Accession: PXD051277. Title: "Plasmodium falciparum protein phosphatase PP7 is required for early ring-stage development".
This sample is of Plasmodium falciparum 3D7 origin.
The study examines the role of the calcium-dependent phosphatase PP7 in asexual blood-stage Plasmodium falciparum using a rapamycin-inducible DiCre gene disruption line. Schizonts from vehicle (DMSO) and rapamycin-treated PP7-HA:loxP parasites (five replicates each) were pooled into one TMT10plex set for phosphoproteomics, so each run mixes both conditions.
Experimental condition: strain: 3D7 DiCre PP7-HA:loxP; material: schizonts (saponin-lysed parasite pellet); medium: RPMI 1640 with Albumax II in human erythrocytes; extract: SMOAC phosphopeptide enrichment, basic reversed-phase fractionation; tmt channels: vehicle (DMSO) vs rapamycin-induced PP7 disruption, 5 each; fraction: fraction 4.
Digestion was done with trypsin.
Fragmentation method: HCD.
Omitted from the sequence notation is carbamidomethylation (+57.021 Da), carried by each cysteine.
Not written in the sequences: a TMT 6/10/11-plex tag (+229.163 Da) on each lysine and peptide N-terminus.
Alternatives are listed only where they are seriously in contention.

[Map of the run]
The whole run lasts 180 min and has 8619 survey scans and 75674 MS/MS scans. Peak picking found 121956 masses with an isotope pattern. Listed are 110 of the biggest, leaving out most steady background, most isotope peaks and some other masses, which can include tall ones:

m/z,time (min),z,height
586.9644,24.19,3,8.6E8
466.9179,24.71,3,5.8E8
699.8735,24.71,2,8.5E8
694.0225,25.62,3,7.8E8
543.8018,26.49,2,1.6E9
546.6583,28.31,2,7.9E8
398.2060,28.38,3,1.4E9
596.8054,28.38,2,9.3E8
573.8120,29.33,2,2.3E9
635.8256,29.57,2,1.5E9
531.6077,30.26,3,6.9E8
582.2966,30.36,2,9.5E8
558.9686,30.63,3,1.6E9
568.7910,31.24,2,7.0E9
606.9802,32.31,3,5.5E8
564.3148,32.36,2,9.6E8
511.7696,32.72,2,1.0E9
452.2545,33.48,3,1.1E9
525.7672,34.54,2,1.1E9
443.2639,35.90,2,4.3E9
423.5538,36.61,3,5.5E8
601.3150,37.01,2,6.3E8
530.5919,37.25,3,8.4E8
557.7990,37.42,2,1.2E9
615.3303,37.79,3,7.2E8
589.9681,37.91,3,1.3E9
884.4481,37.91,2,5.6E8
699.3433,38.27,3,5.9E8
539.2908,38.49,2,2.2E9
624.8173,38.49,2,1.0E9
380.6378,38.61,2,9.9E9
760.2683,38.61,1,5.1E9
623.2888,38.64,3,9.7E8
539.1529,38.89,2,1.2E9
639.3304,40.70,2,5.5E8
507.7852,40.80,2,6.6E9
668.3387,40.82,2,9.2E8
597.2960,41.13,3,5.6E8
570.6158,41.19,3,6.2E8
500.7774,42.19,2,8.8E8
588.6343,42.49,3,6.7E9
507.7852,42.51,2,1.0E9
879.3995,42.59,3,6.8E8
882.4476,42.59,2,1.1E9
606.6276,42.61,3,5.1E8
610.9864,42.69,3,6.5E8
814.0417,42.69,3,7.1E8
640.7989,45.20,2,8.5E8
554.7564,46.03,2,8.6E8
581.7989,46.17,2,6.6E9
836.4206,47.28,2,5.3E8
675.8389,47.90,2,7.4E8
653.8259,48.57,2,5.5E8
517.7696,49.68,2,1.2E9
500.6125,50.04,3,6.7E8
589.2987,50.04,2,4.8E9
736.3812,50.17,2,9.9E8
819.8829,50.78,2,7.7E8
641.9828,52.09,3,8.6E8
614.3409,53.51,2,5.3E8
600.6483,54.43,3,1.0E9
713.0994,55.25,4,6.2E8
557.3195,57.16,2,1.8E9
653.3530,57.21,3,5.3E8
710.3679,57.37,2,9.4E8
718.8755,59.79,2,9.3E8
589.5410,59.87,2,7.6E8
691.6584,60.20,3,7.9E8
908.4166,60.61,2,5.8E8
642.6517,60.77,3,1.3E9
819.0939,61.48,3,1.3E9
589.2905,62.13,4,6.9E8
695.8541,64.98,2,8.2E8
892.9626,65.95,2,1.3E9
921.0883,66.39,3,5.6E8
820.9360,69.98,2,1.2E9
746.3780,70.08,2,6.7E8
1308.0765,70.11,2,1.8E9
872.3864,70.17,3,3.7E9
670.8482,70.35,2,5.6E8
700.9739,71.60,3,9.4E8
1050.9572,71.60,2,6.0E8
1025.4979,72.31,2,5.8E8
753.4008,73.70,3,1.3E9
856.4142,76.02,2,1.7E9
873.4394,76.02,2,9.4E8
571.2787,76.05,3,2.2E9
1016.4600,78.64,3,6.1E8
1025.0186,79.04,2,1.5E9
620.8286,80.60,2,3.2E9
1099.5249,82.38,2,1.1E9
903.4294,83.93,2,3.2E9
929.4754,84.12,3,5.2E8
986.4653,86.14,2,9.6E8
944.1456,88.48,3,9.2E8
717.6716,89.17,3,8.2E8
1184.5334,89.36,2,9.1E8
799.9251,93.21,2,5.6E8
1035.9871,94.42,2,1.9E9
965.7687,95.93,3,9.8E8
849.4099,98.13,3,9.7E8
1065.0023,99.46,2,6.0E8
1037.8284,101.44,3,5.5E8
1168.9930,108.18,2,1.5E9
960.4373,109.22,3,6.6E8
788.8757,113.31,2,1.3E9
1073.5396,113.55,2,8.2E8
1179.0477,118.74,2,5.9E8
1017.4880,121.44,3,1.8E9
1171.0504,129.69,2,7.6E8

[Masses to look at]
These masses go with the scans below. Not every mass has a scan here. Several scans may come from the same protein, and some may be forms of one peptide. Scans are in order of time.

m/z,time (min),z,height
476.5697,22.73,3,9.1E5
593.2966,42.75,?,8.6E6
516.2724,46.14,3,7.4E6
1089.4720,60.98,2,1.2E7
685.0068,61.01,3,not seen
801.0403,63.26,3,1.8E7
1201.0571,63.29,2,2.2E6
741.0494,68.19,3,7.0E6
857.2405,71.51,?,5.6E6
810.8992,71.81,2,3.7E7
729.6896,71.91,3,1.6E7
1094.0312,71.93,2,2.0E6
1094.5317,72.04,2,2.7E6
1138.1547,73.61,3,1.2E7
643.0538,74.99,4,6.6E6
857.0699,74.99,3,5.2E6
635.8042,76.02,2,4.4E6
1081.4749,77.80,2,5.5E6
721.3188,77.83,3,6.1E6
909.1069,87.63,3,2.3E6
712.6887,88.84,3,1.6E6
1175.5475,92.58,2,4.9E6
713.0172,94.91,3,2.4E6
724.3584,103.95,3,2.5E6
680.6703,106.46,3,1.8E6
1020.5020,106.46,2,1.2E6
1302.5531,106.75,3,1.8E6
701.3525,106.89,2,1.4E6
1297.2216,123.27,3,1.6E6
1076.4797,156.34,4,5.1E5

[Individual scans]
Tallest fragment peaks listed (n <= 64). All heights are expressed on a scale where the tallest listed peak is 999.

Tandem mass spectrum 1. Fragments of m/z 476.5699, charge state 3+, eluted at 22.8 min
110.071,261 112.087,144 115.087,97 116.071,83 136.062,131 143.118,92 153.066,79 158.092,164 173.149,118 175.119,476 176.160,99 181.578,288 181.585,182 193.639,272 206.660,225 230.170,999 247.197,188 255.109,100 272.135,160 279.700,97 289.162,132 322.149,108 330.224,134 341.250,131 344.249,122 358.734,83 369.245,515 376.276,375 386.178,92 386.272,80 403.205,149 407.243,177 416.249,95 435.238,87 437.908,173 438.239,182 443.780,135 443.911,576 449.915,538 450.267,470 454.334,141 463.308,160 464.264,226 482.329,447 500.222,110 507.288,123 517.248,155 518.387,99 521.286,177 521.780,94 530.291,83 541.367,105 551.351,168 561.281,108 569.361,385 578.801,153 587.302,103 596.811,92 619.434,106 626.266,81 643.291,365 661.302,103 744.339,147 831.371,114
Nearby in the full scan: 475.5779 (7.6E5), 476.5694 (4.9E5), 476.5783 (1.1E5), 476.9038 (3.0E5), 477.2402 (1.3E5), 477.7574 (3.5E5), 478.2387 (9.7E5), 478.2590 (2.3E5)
Peak identities: 112.087 R-NH3 immonium, 158.092 y1-NH3, 175.119 y1, 193.639 b1++, 230.170 whole tag, 272.135 y2-NH3, 289.162 y2, 322.149 y6-H3PO4++, 386.178 y3-NH3, 386.272 b1, 403.205 y3, 407.243 b6-H3PO4++, 443.911 p-H3PO4+++, 464.264 b7-H3PO4++, 482.329 b2-NH3, 500.222 y4-NH3, 517.248 y4, 521.286 b8-H3PO4++, 569.361 b3-NH3, 643.291 y6-H3PO4, 744.339 y7-H3PO4, 831.371 y8-H3PO4
Interpretation: RLSTGS[Phospho]NNNR
Match probability: 95%
From: Uncharacterized protein (PF3D7_1021700, Q8IJI6)

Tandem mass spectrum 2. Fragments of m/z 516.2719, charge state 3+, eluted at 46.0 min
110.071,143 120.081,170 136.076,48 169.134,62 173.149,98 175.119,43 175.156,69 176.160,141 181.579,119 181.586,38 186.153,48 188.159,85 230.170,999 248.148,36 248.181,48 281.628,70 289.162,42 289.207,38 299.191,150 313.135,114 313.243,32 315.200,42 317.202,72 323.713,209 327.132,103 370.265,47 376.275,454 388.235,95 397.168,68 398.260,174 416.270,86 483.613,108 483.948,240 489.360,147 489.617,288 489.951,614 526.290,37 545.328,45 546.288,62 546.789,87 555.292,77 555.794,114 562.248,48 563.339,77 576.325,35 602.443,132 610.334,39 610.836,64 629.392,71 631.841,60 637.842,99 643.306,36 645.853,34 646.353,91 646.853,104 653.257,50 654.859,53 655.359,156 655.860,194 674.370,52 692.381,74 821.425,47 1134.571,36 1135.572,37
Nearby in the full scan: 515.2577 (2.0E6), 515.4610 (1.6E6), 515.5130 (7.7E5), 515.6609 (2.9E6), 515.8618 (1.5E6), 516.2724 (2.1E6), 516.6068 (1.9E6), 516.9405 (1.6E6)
Peak identities: 120.081 F immonium, 230.170 whole tag, 315.200 y3-NH3++, 323.713 y3++, 376.275 y1, 388.235 y4++, 397.168 b1, 398.260 b2-H3PO4, 483.613 p-H3PO4+++, 526.290 y6++, 545.328 b3-H3PO4, 629.392 y3-NH3, 643.306 b3, 674.370 b4-H3PO4
Interpretation: S[Phospho]VFEENRK
Match probability: 99%
From: Uncharacterized protein (PF3D7_1021700, Q8IJI6)

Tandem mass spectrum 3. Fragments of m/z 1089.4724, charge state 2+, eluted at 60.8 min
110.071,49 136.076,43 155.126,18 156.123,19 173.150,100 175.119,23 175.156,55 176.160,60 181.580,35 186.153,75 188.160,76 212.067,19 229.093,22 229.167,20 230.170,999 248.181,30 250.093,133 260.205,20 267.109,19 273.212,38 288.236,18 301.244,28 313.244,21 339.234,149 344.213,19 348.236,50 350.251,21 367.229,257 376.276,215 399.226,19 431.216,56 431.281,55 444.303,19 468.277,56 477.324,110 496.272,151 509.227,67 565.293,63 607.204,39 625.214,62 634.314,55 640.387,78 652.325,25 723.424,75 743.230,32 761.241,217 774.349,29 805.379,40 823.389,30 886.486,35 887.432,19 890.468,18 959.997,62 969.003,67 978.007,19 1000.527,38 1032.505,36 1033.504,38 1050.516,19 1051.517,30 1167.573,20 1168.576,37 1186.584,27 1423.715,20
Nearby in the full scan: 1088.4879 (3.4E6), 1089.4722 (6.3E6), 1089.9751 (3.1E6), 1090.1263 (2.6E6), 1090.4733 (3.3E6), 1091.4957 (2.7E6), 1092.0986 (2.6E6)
Peak identities: 110.071 H immonium, 136.076 Y immonium, 230.170 whole tag, 339.234 a1, 367.229 b1, 376.276 y1, 468.277 a2, 477.324 y2, 496.272 b2, 565.293 b3-H3PO4, 640.387 y3, 652.325 b4-H3PO4, 723.424 y4-CH4SO, 823.389 b6-H3PO4, 1050.516 b8-H3PO4
Interpretation: HES[Phospho]SGNLNY[Phospho]M[Oxidation]YTK
Match probability: 60%
Could also be: HESS[Phospho]GNLNY[Phospho]M[Oxidation]YTK (35%)
From: Uncharacterized protein (PF3D7_1021700, Q8IJI6)

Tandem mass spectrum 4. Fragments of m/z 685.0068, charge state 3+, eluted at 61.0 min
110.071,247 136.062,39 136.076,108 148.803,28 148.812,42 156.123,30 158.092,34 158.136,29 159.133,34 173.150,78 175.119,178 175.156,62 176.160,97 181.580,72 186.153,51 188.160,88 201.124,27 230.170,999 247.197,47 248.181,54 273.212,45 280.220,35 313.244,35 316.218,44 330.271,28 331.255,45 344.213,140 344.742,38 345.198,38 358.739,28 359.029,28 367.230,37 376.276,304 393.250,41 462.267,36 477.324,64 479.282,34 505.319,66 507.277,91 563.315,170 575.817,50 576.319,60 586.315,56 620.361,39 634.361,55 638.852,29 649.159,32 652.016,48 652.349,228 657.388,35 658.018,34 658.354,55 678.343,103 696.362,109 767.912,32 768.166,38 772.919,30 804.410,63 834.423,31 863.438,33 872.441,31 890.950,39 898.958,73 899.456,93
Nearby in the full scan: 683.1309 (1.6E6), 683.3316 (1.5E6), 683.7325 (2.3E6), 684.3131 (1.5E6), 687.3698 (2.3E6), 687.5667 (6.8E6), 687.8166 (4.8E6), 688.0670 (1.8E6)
Peak identities: 136.076 Y immonium, 158.092 y1-NH3, 175.119 y1, 230.170 whole tag, 316.218 a1, 344.213 b1, 479.282 a2, 507.277 b2, 563.315 y5, 575.817 y8++, 576.319 y8++ M+1, 620.361 b3, 638.852 b7-H3PO4++, 652.016 p-H3PO4+++, 652.349 p-H3PO4+++ M+1, 678.343 y6, 696.362 b8-H3PO4++, 804.410 b5-H3PO4
Interpretation: NYLS[Phospho]DKDDSTSIR via the M+1 peak
Match probability: 95%
From: Uncharacterized protein (PF3D7_1021700, Q8IJI6)

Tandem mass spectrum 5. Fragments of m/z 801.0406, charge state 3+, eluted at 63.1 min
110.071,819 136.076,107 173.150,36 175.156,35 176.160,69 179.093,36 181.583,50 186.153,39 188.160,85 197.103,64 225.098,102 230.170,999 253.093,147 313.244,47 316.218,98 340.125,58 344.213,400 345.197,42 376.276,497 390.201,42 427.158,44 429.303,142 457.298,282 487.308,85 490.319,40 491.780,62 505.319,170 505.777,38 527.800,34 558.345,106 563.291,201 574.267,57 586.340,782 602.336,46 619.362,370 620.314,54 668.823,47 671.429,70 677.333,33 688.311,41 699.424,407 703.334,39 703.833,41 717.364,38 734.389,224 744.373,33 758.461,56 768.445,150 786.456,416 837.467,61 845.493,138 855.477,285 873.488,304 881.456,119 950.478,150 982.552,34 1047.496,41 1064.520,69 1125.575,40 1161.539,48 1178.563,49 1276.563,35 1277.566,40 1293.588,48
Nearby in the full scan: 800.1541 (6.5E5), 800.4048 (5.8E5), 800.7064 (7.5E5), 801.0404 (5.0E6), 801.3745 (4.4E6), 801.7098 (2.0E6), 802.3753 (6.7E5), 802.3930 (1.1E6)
Peak identities: 110.071 H immonium, 197.103 SH-CO internal, 225.098 SH internal, 230.170 whole tag, 253.093 HD internal, 316.218 a1, 340.125 SHD internal, 344.213 b1, 376.276 y1, 427.158 SSHD internal, 429.303 a2, 457.298 b2, 487.308 y2-H2O, 505.319 y2, 505.777 b7++, 558.345 a3, 563.291 b8++, 586.340 b3, 602.336 y3-NH3, 619.362 y3, 620.314 b9++, 668.823 b10-NH3++, 671.429 a4, 677.333 b10++, 699.424 b4, 717.364 y4-NH3, 734.389 y4, 758.461 a5, 768.445 b5-H2O, 786.456 b5, 845.493 a6, 855.477 b6-H2O, 873.488 b6, 881.456 y5, 950.478 y6-H3PO4, 1064.520 y7-H3PO4, 1125.575 b8, 1178.563 y8-H3PO4, 1293.588 y9-H3PO4
Interpretation: NIELSSHDNNS[Phospho]FDNEK
Match probability: 99%
From: Uncharacterized protein (PF3D7_1021700, Q8IJI6)

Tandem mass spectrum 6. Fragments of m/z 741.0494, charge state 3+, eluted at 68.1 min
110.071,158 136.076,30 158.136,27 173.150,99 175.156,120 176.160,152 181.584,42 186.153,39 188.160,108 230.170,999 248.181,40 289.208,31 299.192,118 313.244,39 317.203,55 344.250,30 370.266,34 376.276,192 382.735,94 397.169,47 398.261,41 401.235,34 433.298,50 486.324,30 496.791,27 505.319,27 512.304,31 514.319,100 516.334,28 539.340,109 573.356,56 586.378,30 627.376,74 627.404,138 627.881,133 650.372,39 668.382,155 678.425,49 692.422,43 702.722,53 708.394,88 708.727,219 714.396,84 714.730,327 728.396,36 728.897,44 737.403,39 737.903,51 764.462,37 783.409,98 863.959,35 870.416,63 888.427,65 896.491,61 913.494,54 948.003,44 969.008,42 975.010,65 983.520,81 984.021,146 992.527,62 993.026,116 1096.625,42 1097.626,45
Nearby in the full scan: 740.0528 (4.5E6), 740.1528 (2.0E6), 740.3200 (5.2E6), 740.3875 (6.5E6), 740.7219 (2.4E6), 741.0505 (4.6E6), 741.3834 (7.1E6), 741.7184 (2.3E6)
Peak identities: 136.076 Y immonium, 230.170 whole tag, 376.276 y1, 397.169 b1, 398.261 b2-H3PO4, 512.304 b3-H3PO4, 539.340 y2, 627.376 y6++, 650.372 y3-H2O, 668.382 y3, 708.394 p-H3PO4+++, 708.727 p-H3PO4+++ M+1, 728.396 b9-H3PO4++, 728.897 b9-H3PO4++ M+1, 783.409 y4, 870.416 b6-H3PO4, 896.491 y5
Interpretation: S[Phospho]VNENDKIDEYK
Match probability: 99%
From: Uncharacterized protein (PF3D7_1021700, Q8IJI6)

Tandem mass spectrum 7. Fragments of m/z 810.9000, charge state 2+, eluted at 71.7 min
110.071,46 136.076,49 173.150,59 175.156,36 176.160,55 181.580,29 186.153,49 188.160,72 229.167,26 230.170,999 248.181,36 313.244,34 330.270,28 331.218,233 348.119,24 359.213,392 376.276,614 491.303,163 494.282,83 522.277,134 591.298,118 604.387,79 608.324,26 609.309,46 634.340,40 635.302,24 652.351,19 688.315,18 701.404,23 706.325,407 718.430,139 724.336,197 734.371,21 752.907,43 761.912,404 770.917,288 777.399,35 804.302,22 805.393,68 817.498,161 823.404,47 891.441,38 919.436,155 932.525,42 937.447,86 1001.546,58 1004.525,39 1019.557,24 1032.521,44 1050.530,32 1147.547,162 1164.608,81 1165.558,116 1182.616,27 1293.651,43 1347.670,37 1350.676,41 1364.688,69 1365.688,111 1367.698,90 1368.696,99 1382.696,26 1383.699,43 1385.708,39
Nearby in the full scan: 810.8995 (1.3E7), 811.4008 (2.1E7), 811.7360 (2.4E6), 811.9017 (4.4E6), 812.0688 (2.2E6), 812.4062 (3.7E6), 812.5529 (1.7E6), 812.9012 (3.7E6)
Peak identities: 136.076 Y immonium, 230.170 whole tag, 331.218 a1, 359.213 b1, 376.276 y1, 491.303 y2, 494.282 a2, 522.277 b2, 591.298 b3-H3PO4, 604.387 y3, 701.404 y4-NH3, 706.325 b4-H3PO4, 718.430 y4, 761.912 p-H3PO4++, 804.302 b4, 805.393 b5-H3PO4, 817.498 y5, 919.436 b6-H3PO4, 932.525 y6, 1001.546 y7-H3PO4, 1032.521 b7-H3PO4, 1147.547 b8-H3PO4, 1164.608 y8-H3PO4
Interpretation: EYS[Phospho]DVNIDK
Match probability: 99%
From: Uncharacterized protein (PF3D7_1021700, Q8IJI6)

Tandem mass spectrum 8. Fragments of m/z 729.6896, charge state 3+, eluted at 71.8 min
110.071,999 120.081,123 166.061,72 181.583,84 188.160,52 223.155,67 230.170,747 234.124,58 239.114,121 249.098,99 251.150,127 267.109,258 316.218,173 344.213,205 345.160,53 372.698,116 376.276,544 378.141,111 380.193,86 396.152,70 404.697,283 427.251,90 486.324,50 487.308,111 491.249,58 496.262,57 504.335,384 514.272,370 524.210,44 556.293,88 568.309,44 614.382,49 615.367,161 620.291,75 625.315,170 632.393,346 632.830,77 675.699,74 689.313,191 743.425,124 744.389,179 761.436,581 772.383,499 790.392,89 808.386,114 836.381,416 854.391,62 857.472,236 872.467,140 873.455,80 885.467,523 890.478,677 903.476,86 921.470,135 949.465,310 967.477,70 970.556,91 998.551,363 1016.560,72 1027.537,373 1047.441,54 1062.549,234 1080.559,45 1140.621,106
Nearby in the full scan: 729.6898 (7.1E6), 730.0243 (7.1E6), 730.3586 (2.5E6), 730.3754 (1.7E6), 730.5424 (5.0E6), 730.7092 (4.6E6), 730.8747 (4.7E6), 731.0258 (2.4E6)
Peak identities: 110.071 H immonium, 120.081 F immonium, 223.155 IH-CO internal, 230.170 whole tag, 239.114 HE-CO internal, 249.098 HE-H2O internal, 251.150 IH internal, 267.109 HE internal, 316.218 a1, 344.213 b1, 376.276 y1, 378.141 HEE-H2O internal, 380.193 IHE internal, 396.152 HEE internal, 427.251 b2-CH4SO, 486.324 y2-H2O, 487.308 y2-NH3, 491.249 b2, 504.335 y2, 514.272 y6++, 524.210 HEEQ internal, 556.293 b3-CH4SO, 614.382 y3-H2O, 615.367 y3-NH3, 620.291 b3, 632.393 y3, 689.313 b4-H3PO4, 743.425 y4-H2O, 761.436 y4, 836.381 b5-H3PO4, 872.467 y5-H2O, 873.455 y5-NH3, 890.478 y5, 949.465 b6-H3PO4, 1027.537 y6, 1047.441 b6, 1062.549 b7-H3PO4, 1140.621 y7
Interpretation: NM[Oxidation]ES[Phospho]FIIHEEQQK
Match probability: 99%
From: Uncharacterized protein (PF3D7_1021700, Q8IJI6)

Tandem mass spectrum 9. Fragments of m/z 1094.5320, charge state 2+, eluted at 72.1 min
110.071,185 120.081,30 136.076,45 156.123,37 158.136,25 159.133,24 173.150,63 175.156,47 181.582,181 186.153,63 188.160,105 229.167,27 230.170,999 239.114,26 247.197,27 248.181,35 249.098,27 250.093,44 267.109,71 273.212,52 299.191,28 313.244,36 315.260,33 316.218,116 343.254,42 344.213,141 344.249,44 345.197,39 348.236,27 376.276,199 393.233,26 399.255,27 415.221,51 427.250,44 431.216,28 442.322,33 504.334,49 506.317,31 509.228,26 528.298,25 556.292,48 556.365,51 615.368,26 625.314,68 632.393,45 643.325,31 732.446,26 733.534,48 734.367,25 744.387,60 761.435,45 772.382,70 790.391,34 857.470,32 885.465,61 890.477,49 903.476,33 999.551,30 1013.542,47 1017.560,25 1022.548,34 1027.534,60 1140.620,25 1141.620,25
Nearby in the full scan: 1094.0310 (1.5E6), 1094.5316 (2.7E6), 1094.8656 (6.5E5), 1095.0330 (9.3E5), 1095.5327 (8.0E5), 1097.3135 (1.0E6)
Peak identities: 110.071 H immonium, 120.081 F immonium, 230.170 whole tag, 316.218 a1, 344.213 b1, 376.276 y1, 427.250 b2-CH4SO, 504.334 y2, 556.292 b3-CH4SO, 615.368 y3-NH3, 632.393 y3, 761.435 y4, 890.477 y5, 1027.534 y6, 1140.620 y7, 1141.620 y7 M+1
Interpretation: NM[Oxidation]ES[Phospho]FIIHEEQQK via the M+1 peak
Match probability: 99%
From: Uncharacterized protein (PF3D7_1021700, Q8IJI6)

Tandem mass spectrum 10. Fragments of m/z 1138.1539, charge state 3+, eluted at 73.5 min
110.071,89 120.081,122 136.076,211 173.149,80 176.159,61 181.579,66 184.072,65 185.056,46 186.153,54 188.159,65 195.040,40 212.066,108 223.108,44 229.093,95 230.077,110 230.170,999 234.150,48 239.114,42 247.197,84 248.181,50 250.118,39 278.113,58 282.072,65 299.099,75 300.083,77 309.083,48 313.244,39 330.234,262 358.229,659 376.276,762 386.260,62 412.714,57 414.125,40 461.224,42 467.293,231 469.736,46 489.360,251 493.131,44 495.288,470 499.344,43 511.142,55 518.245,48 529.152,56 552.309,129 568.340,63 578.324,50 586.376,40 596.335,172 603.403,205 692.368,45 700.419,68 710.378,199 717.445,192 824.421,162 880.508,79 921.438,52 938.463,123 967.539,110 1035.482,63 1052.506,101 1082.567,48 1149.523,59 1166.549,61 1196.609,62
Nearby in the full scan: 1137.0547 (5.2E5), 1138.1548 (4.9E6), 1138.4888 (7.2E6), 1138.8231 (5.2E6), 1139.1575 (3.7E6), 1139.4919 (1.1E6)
Peak identities: 110.071 H immonium, 120.081 F immonium, 136.076 Y immonium, 229.093 NN internal, 230.077 DN internal, 230.170 whole tag, 239.114 HT internal, 250.118 NY-CO internal, 278.113 NY internal, 330.234 a1, 358.229 b1, 376.276 y1, 412.714 b5++, 461.224 b6-NH3++, 467.293 a2, 469.736 b6++, 489.360 y2, 495.288 b2, 518.245 b7-NH3++, 568.340 a3, 578.324 b3-H2O, 586.376 y3-NH3, 596.335 b3, 603.403 y3, 692.368 b4-H2O, 700.419 y4-NH3, 710.378 b4, 717.445 y4, 824.421 b5, 880.508 y5, 921.438 b6-NH3, 938.463 b6, 967.539 y6, 1035.482 b7-NH3, 1052.506 b7, 1082.567 y7, 1149.523 b8-NH3, 1166.549 b8, 1196.609 y8
Interpretation: QHTNNNNNNS[Phospho]DDDNYFNDSYNNIK
Match probability: 80%
Could also be: QHTNNNNNNSDDDNY[Phospho]FNDSYNNIK (15%)
From: Uncharacterized protein (PF3D7_1021700, Q8IJI6)

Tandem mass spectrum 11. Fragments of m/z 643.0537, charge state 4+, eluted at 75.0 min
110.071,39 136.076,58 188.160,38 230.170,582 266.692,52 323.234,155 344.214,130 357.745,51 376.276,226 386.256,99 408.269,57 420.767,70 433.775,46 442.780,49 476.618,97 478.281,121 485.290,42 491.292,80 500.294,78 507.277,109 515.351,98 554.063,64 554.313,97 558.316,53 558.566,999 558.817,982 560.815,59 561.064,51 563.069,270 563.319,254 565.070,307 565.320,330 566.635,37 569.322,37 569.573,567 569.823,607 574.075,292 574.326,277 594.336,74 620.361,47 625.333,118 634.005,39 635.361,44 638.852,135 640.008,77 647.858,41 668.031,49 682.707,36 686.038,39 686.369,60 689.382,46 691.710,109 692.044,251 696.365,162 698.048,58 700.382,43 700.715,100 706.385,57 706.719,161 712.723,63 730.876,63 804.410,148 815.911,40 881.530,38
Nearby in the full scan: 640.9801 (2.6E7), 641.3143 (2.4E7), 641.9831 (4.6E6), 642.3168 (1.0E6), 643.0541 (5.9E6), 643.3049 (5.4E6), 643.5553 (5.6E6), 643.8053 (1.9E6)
Peak identities: 136.076 Y immonium, 230.170 whole tag, 266.692 y2++, 323.234 y3++, 344.214 b1, 357.745 y4-H3PO4++, 376.276 y1, 408.269 y5-H3PO4++, 507.277 b2, 515.351 y2-NH3, 620.361 b3, 638.852 b7-H3PO4++, 689.382 b4-H3PO4, 696.365 b8-H3PO4++, 804.410 b5-H3PO4
Interpretation: NYLS[Phospho]DKDDS[Phospho]TS[Phospho]IRK
Match probability: 85%
Could also be: NYLS[Phospho]DKDDST[Phospho]S[Phospho]IRK (5%)
From: Uncharacterized protein (PF3D7_1021700, Q8IJI6)

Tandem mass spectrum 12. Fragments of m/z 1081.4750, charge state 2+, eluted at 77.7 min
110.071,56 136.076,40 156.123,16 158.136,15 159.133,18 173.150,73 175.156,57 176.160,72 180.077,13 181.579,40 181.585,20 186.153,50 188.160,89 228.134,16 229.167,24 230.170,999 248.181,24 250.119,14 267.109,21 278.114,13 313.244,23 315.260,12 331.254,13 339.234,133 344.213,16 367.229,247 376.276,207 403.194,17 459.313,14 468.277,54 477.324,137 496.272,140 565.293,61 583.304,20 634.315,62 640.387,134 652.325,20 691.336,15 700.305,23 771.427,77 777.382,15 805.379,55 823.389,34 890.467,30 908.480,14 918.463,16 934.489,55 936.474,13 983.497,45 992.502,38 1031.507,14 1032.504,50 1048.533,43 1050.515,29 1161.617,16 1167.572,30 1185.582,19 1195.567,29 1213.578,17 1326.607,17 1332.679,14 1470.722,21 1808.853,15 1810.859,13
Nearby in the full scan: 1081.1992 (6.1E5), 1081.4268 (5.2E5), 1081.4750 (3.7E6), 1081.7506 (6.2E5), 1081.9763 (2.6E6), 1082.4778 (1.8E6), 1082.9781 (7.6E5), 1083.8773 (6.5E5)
Peak identities: 110.071 H immonium, 136.076 Y immonium, 230.170 whole tag, 339.234 a1, 367.229 b1, 376.276 y1, 459.313 y2-H2O, 468.277 a2, 477.324 y2, 496.272 b2, 565.293 b3-H3PO4, 640.387 y3, 771.427 y4, 934.489 y5, 1031.507 y6-NH3, 1048.533 y6, 1161.617 y7, 1332.679 y9
Interpretation: HES[Phospho]S[Phospho]GNLNYMYTK
Match probability: 85%
Could also be: HESS[Phospho]GNLNY[Phospho]MYTK (10%)
From: Uncharacterized protein (PF3D7_1021700, Q8IJI6)

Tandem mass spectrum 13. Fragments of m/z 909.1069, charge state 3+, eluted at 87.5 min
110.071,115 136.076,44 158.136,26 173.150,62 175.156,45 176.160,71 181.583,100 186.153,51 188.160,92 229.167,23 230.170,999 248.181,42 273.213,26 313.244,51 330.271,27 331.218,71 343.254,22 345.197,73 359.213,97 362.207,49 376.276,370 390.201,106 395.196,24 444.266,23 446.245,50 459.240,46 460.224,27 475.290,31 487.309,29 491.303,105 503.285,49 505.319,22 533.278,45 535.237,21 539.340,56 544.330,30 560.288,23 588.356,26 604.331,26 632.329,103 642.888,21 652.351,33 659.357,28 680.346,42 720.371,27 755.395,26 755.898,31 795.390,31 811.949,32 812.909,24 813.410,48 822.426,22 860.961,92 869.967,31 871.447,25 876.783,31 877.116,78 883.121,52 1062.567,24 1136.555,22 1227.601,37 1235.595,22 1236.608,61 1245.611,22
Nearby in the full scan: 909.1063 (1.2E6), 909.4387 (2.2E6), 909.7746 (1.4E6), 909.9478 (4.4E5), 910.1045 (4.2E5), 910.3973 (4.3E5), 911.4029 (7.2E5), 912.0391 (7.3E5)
Peak identities: 230.170 whole tag, 331.218 a1, 359.213 b1, 376.276 y1, 446.245 b2, 459.240 y6-NH3++, 491.303 y2, 533.278 b3, 652.351 a4, 680.346 b4, 720.371 y4, 755.395 b9++, 755.898 b9++ M+1, 812.909 b10++
Interpretation: ESSFLDEKDDS[Phospho]LTNDDK
Match probability: 50%
Could also be: ESSFLDEKDDSLT[Phospho]NDDK (45%)
From: Uncharacterized protein (PF3D7_1021700, Q8IJI6)

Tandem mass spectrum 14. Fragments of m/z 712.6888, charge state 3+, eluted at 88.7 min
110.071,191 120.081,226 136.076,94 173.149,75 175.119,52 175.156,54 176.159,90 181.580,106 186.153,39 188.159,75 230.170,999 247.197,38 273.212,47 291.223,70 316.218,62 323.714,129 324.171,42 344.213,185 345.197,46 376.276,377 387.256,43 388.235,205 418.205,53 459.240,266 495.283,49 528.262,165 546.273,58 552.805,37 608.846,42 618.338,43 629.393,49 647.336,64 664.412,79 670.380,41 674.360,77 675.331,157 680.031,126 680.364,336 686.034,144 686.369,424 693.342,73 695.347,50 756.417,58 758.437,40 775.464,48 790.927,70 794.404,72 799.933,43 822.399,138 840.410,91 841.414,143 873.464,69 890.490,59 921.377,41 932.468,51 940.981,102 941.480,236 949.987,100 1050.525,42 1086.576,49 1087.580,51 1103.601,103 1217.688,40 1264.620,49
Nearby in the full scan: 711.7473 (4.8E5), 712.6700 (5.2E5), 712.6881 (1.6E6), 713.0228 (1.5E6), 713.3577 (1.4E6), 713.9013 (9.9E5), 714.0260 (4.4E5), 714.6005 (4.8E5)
Peak identities: 120.081 F immonium, 230.170 whole tag, 316.218 a1, 323.714 y3++, 344.213 b1, 376.276 y1, 388.235 y4++, 459.240 b2, 495.283 y6++, 528.262 b3-H3PO4, 608.846 y8++, 629.393 y3-NH3, 675.331 b4-H3PO4, 680.031 p-H3PO4+++, 758.437 y4-NH3, 775.464 y4, 822.399 b5-H3PO4, 873.464 y5-NH3, 890.490 y5, 1086.576 y7-NH3, 1087.580 y7-NH3 M+1, 1103.601 y7
Interpretation: NDS[Phospho]FFINVDENRK
Match probability: 99%
From: Uncharacterized protein (PF3D7_1021700, Q8IJI6)

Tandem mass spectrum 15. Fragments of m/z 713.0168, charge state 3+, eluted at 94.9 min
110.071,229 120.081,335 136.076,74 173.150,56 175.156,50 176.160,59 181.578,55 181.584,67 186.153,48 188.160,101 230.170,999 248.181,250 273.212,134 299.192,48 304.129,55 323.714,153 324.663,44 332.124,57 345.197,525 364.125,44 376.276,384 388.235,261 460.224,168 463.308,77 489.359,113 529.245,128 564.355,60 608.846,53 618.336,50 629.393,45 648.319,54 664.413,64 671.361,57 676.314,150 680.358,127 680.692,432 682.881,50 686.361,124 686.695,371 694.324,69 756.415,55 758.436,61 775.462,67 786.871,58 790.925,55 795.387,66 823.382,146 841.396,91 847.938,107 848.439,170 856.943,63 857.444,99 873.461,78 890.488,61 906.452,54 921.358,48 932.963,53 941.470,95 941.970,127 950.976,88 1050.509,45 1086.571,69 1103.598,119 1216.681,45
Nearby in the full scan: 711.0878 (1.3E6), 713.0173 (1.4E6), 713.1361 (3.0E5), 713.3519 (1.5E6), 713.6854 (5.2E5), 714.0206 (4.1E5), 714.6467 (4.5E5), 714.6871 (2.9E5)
Relative to scan 14, the neutral mass is about 0.98 Da heavier. Shared peaks include scan 14's y1, y3++, y4, y4++, y5, y7 and y8++. Shifted by that mass: scan 14's b1 to 345.197, b2 to 460.224.
Peak identities: 120.081 F immonium, 230.170 whole tag, 323.714 y3++, 345.197 b1, 376.276 y1, 388.235 y4++, 460.224 b2, 529.245 b3-H3PO4, 608.846 y8++, 629.393 y3-NH3, 676.314 b4-H3PO4, 680.358 p-H3PO4+++, 758.436 y4-NH3, 775.462 y4, 823.382 b5-H3PO4, 847.938 y12-H3PO4++, 848.439 y12-H3PO4++ M+1, 873.461 y5-NH3, 890.488 y5, 921.358 b5, 1050.509 b7-H3PO4, 1086.571 y7-NH3, 1103.598 y7, 1216.681 y8
Interpretation: N[Deamidated]DS[Phospho]FFINVDENRK
Match probability: 90%
From: Uncharacterized protein (PF3D7_1021700, Q8IJI6)

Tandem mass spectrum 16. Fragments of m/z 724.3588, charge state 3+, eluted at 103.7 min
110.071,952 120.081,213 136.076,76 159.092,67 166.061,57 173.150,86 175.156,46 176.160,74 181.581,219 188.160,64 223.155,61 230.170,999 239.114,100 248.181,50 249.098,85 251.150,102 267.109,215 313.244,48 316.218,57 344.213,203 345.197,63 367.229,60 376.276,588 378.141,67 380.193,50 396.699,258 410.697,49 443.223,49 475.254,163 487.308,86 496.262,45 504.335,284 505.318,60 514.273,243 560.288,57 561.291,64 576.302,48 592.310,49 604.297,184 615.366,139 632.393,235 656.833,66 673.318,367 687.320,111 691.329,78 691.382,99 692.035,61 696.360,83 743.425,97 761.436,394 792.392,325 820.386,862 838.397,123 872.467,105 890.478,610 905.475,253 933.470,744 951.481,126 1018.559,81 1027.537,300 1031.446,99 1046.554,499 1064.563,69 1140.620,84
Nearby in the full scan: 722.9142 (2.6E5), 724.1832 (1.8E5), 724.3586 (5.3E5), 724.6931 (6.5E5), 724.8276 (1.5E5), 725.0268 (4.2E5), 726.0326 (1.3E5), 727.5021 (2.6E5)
Against scan 8, the neutral mass is about 15.99 Da lighter. Recurring here: scan 8's y1, y2, y3, y4, y5, y6, y6++ and y7. Shifted by that mass: scan 8's b2 to 475.254, b3 to 604.297, b6 to 1031.446.
Peak identities: 110.071 H immonium, 120.081 F immonium, 223.155 IH-CO internal, 230.170 whole tag, 239.114 HE-CO internal, 249.098 HE-H2O internal, 251.150 IH internal, 267.109 HE internal, 316.218 a1, 344.213 b1, 376.276 y1, 380.193 IHE internal, 475.254 b2, 487.308 y2-NH3, 504.335 y2, 514.273 y6++, 576.302 a3, 592.310 b8-H3PO4++, 604.297 b3, 615.366 y3-NH3, 632.393 y3, 656.833 b9-H3PO4++, 673.318 b4-H3PO4, 743.425 y4-H2O, 761.436 y4, 820.386 b5-H3PO4, 872.467 y5-H2O, 890.478 y5, 933.470 b6-H3PO4, 1027.537 y6, 1031.446 b6, 1046.554 b7-H3PO4, 1140.620 y7
Interpretation: NMES[Phospho]FIIHEEQQK
Match probability: 99%
From: Uncharacterized protein (PF3D7_1021700, Q8IJI6)

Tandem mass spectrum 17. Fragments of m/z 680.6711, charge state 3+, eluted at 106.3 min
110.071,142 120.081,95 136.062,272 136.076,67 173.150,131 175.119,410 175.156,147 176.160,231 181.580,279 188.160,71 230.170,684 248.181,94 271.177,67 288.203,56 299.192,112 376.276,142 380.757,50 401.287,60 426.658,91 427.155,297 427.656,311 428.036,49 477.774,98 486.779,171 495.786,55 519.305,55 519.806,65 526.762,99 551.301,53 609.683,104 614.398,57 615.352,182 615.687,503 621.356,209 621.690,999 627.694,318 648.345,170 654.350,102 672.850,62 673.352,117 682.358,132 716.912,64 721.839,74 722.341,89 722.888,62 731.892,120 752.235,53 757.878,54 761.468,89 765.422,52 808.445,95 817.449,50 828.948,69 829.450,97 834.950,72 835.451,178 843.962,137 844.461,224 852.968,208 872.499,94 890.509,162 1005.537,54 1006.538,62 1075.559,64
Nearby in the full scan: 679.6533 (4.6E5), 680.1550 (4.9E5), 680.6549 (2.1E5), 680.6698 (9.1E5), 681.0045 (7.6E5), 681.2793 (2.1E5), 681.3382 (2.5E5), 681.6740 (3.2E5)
Peak identities: 120.081 F immonium, 175.119 y1, 230.170 whole tag, 271.177 y2-NH3, 288.203 y2, 299.192 y5-NH3++, 401.287 y3, 526.762 b5-H3PO4++, 614.398 y5, 721.839 b8-H3PO4++, 722.341 b8-H3PO4++ M+1, 761.468 y6, 872.499 y7-H2O, 890.509 y7, 1005.537 y8, 1006.538 y8 M+1
Interpretation: S[Phospho]NKS[Phospho]DEFNVLIR
Match probability: 90%
From: Uncharacterized protein (PF3D7_1021700, Q8IJI6)

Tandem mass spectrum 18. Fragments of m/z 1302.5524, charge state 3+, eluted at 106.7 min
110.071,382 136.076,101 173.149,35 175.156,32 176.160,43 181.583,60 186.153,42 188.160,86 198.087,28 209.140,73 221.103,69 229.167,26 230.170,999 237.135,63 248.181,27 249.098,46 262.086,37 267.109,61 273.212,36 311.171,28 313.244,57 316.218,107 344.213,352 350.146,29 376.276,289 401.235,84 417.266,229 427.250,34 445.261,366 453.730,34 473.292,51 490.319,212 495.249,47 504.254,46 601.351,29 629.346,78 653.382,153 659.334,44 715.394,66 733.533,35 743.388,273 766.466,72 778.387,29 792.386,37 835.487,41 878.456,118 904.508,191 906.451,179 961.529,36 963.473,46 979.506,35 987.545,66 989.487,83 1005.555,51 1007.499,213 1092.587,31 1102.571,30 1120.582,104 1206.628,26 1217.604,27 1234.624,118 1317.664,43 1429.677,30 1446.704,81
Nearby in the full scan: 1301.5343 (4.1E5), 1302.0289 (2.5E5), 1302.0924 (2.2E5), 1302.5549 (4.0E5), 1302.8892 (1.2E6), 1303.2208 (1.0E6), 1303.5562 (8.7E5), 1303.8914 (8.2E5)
Peak identities: 110.071 H immonium, 136.076 Y immonium, 209.140 HV-CO internal, 230.170 whole tag, 237.135 HV internal, 249.098 EH-H2O internal, 262.086 NM[Oxidation] internal, 267.109 EH internal, 316.218 a1, 344.213 b1, 376.276 y1, 417.266 a2, 427.250 b2-H2O, 445.261 b2, 473.292 y2-NH3, 490.319 y2, 601.351 a4, 629.346 b4, 653.382 y3, 715.394 a5, 743.388 b5, 766.466 y4, 835.487 y5-H3PO4, 878.456 a6, 906.451 b6, 979.506 a7, 989.487 b7-H2O, 1007.499 b7, 1092.587 a8, 1102.571 b8-H2O, 1120.582 b8, 1206.628 a9, 1217.604 b9-NH3, 1234.624 b9, 1317.664 b10-CH4SO, 1446.704 b11-CH4SO
Interpretation: NTPSNYTLNM[Oxidation]EHVTGEENNS[Phospho]FTS[Phospho]S[Phospho]LYNK
Match probability: 25%
Could also be: NTPSNYTLNM[Oxidation]EHVTGEENNSFT[Phospho]S[Phospho]S[Phospho]LYNK (20%); NTPSNYTLNM[Oxidation]EHVT[Phospho]GEENNSFTS[Phospho]S[Phospho]LYNK (15%); NTPSNYTLNM[Oxidation]EHVT[Phospho]GEENNS[Phospho]FTSS[Phospho]LYNK (15%)
From: Uncharacterized protein (PF3D7_1021700, Q8IJI6), if the peptide is right

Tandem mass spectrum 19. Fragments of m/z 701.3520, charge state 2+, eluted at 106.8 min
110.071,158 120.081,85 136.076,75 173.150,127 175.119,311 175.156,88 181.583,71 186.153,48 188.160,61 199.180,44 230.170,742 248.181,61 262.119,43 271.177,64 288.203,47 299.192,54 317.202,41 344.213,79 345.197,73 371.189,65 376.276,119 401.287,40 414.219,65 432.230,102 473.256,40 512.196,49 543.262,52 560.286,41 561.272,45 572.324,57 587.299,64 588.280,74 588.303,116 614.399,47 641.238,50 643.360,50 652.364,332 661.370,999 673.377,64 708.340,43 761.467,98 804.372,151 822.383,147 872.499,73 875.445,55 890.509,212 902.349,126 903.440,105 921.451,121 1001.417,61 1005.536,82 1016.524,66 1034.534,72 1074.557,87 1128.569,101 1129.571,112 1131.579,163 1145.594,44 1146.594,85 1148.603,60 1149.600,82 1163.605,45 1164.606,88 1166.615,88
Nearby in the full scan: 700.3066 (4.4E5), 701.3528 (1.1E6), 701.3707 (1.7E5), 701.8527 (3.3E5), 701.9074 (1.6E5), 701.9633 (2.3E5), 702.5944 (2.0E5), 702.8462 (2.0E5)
Relative to scan 17, this peptide measures about 638.30 Da lighter. The peaks in common include that scan's y1, y2, y3, y5, y6, y7 and y8.
Peak identities: 120.081 F immonium, 175.119 y1, 230.170 whole tag, 271.177 y2-NH3, 288.203 y2, 299.192 y5-NH3++, 401.287 y3, 414.219 b2-H3PO4, 512.196 b2, 543.262 b3-H3PO4, 614.399 y5, 641.238 b3, 652.364 p-H3PO4++, 761.467 y6, 804.372 b5-H3PO4, 872.499 y7-H2O, 890.509 y7, 902.349 b5, 903.440 b6-H3PO4, 1001.417 b6, 1005.536 y8, 1016.524 b7-H3PO4
Interpretation: S[Phospho]DEFNVLIR
Match probability: 99%
From: Uncharacterized protein (PF3D7_1021700, Q8IJI6)

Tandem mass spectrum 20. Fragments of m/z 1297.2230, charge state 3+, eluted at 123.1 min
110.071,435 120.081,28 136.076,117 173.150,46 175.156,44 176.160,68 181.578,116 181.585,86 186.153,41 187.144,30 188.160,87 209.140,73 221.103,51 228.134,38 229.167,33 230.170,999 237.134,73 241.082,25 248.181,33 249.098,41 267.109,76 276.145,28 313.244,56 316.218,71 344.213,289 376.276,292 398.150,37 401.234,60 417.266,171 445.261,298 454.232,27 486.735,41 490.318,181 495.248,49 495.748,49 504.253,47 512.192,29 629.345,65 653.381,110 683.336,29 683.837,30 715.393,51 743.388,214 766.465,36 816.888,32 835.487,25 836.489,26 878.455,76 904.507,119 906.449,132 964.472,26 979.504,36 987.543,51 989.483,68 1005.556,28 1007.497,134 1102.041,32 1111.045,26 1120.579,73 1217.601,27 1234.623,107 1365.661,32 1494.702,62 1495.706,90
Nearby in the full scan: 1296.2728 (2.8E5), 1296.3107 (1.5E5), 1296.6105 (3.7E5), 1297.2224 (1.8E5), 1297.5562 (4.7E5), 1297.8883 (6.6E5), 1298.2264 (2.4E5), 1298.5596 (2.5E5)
Peak identities: 110.071 H immonium, 120.081 F immonium, 136.076 Y immonium, 209.140 HV-CO internal, 228.134 LN internal, 230.170 whole tag, 237.134 HV internal, 249.098 EH-H2O internal, 267.109 EH internal, 316.218 a1, 344.213 b1, 376.276 y1, 398.150 MEH internal, 417.266 a2, 445.261 b2, 490.318 y2, 512.192 NMEH internal, 629.345 b4, 653.381 y3, 715.393 a5, 743.388 b5, 766.465 y4, 835.487 y5-H3PO4, 836.489 y5-H3PO4 M+1, 878.455 a6, 906.449 b6, 979.504 a7, 989.483 b7-H2O, 1007.497 b7, 1120.579 b8, 1217.601 b9-NH3, 1234.623 b9, 1365.661 b10, 1494.702 b11, 1495.706 b11 M+1
Interpretation: NTPSNYTLNMEHVTGEENNS[Phospho]FTS[Phospho]S[Phospho]LYNK
Match probability: 20%
Could also be: NTPSNYTLNMEHVTGEENNSFT[Phospho]S[Phospho]S[Phospho]LYNK (15%); NTPSNYTLNMEHVTGEENNS[Phospho]FT[Phospho]SS[Phospho]LYNK (15%); NTPSNYTLNMEHVT[Phospho]GEENNS[Phospho]FTSS[Phospho]LYNK (15%)
From: Uncharacterized protein (PF3D7_1021700, Q8IJI6), if the peptide is right

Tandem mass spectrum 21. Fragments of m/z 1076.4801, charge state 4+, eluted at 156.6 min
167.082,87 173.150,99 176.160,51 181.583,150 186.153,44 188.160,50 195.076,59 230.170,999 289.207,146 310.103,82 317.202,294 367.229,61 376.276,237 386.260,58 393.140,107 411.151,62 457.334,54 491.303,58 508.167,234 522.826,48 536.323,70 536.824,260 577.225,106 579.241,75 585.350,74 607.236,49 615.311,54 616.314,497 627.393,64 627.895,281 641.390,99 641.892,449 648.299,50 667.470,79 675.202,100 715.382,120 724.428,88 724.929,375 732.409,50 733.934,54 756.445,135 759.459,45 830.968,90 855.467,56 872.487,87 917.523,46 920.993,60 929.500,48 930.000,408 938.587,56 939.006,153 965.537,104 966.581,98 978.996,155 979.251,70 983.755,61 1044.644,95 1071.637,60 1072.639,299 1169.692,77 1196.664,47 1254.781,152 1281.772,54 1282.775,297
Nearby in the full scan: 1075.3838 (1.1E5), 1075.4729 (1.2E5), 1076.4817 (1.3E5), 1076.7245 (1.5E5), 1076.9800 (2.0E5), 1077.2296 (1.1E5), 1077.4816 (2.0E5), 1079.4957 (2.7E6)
Peak identities: 230.170 whole tag, 367.229 b1, 376.276 y1, 491.303 y2, 855.467 b5, 1196.664 b8
Interpretation: HNFLNLIDQS[Phospho]RES[Phospho]S[Phospho]FLDEKDDS[Phospho]LTNDDK
Match probability: 20%
Could also be: HNFLNLIDQS[Phospho]RESS[Phospho]FLDEKDDS[Phospho]LT[Phospho]NDDK (10%); HNFLNLIDQSRES[Phospho]S[Phospho]FLDEKDDS[Phospho]LT[Phospho]NDDK (10%); HNFLNLIDQS[Phospho]RES[Phospho]SFLDEKDDS[Phospho]LT[Phospho]NDDK (10%)
From: Uncharacterized protein (PF3D7_1021700, Q8IJI6), if the peptide is right

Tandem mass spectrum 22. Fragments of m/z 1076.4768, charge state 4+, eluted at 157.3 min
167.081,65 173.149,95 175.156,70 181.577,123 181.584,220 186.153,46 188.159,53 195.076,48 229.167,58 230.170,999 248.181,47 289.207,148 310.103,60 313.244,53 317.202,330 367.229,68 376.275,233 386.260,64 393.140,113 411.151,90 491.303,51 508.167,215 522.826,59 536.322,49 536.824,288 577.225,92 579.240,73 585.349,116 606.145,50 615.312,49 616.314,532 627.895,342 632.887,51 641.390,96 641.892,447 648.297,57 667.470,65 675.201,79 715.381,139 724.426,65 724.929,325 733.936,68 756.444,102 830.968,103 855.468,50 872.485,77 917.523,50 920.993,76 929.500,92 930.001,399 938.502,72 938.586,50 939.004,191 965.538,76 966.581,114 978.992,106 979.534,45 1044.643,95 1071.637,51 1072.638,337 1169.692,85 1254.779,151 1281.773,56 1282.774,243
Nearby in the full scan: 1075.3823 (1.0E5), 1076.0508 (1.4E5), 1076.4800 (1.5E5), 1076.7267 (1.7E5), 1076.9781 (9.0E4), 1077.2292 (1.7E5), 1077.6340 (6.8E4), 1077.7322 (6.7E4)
Peak identities: 230.170 whole tag, 367.229 b1, 376.275 y1, 491.303 y2, 855.468 b5
Interpretation: HNFLNLIDQS[Phospho]RES[Phospho]S[Phospho]FLDEKDDS[Phospho]LTNDDK
Match probability: 15%
Could also be: HNFLNLIDQSRES[Phospho]S[Phospho]FLDEKDDS[Phospho]LT[Phospho]NDDK (10%); HNFLNLIDQS[Phospho]RESS[Phospho]FLDEKDDS[Phospho]LT[Phospho]NDDK (10%); HNFLNLIDQS[Phospho]RES[Phospho]SFLDEKDDS[Phospho]LT[Phospho]NDDK (10%)
From: Uncharacterized protein (PF3D7_1021700, Q8IJI6), if the peptide is right

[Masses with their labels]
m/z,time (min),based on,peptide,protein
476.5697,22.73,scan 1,RLSTGS[Phospho]NNNR,Uncharacterized protein (Q8IJI6)
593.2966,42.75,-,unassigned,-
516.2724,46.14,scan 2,S[Phospho]VFEENRK,Uncharacterized protein (Q8IJI6)
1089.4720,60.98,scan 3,HES[Phospho]SGNLNY[Phospho]M[Oxidation]YTK (site uncertain),Uncharacterized protein (Q8IJI6)
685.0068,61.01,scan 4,NYLS[Phospho]DKDDSTSIR via the M+1 peak,Uncharacterized protein (Q8IJI6)
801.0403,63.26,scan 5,NIELSSHDNNS[Phospho]FDNEK,Uncharacterized protein (Q8IJI6)
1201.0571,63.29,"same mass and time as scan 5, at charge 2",NIELSSHDNNS[Phospho]FDNEK,Uncharacterized protein (Q8IJI6)
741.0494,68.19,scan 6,S[Phospho]VNENDKIDEYK,Uncharacterized protein (Q8IJI6)
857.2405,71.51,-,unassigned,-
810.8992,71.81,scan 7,EYS[Phospho]DVNIDK,Uncharacterized protein (Q8IJI6)
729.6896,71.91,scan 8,NM[Oxidation]ES[Phospho]FIIHEEQQK,Uncharacterized protein (Q8IJI6)
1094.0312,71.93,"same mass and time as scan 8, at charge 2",NM[Oxidation]ES[Phospho]FIIHEEQQK,Uncharacterized protein (Q8IJI6)
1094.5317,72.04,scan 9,NM[Oxidation]ES[Phospho]FIIHEEQQK via the M+1 peak,Uncharacterized protein (Q8IJI6)
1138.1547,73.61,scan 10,QHTNNNNNNS[Phospho]DDDNYFNDSYNNIK (site uncertain),Uncharacterized protein (Q8IJI6)
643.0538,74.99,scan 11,NYLS[Phospho]DKDDS[Phospho]TS[Phospho]IRK (site uncertain),Uncharacterized protein (Q8IJI6)
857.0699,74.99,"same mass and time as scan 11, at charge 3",NYLS[Phospho]DKDDS[Phospho]TS[Phospho]IRK (site uncertain),Uncharacterized protein (Q8IJI6)
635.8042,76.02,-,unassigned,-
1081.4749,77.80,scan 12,HES[Phospho]S[Phospho]GNLNYMYTK (site uncertain),Uncharacterized protein (Q8IJI6)
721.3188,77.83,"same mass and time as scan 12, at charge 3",HES[Phospho]S[Phospho]GNLNYMYTK (site uncertain),Uncharacterized protein (Q8IJI6)
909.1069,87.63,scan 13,ESSFLDEKDDS[Phospho]LTNDDK (site uncertain),Uncharacterized protein (Q8IJI6)
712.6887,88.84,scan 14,NDS[Phospho]FFINVDENRK,Uncharacterized protein (Q8IJI6)
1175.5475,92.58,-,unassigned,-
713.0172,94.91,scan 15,N[Deamidated]DS[Phospho]FFINVDENRK,Uncharacterized protein (Q8IJI6)
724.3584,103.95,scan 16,NMES[Phospho]FIIHEEQQK,Uncharacterized protein (Q8IJI6)
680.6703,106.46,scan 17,S[Phospho]NKS[Phospho]DEFNVLIR,Uncharacterized protein (Q8IJI6)
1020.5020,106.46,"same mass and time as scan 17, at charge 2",S[Phospho]NKS[Phospho]DEFNVLIR,Uncharacterized protein (Q8IJI6)
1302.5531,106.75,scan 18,NTPSNYTLNM[Oxidation]EHVTGEENNS[Phospho]FTS[Phospho]S[Phospho]LYNK (only a guess),"Uncharacterized protein (Q8IJI6), if the peptide is right"
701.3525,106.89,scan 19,S[Phospho]DEFNVLIR,Uncharacterized protein (Q8IJI6)
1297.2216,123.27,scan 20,NTPSNYTLNMEHVTGEENNS[Phospho]FTS[Phospho]S[Phospho]LYNK (only a guess),"Uncharacterized protein (Q8IJI6), if the peptide is right"
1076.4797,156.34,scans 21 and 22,HNFLNLIDQS[Phospho]RES[Phospho]S[Phospho]FLDEKDDS[Phospho]LTNDDK (only a guess),"Uncharacterized protein (Q8IJI6), if the peptide is right"

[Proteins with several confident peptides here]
- Scans 1, 2, 3, 4, 5, 6, 7, 8, 9, 10, 11, 12, 13, 14, 15, 16, 17 and 19: 14 peptides of Uncharacterized protein (PF3D7_1021700, Q8IJI6). These scans cover residues 5131-5146, 5170-5181, 5285-5310, 5355-5362, 5474-5482, 5760-5772, 5794-5806, 6127-6143, 6180-6216 and 6323-6332 of its 6934 residues. Scans 18, 20, 21 and 22 may belong here too.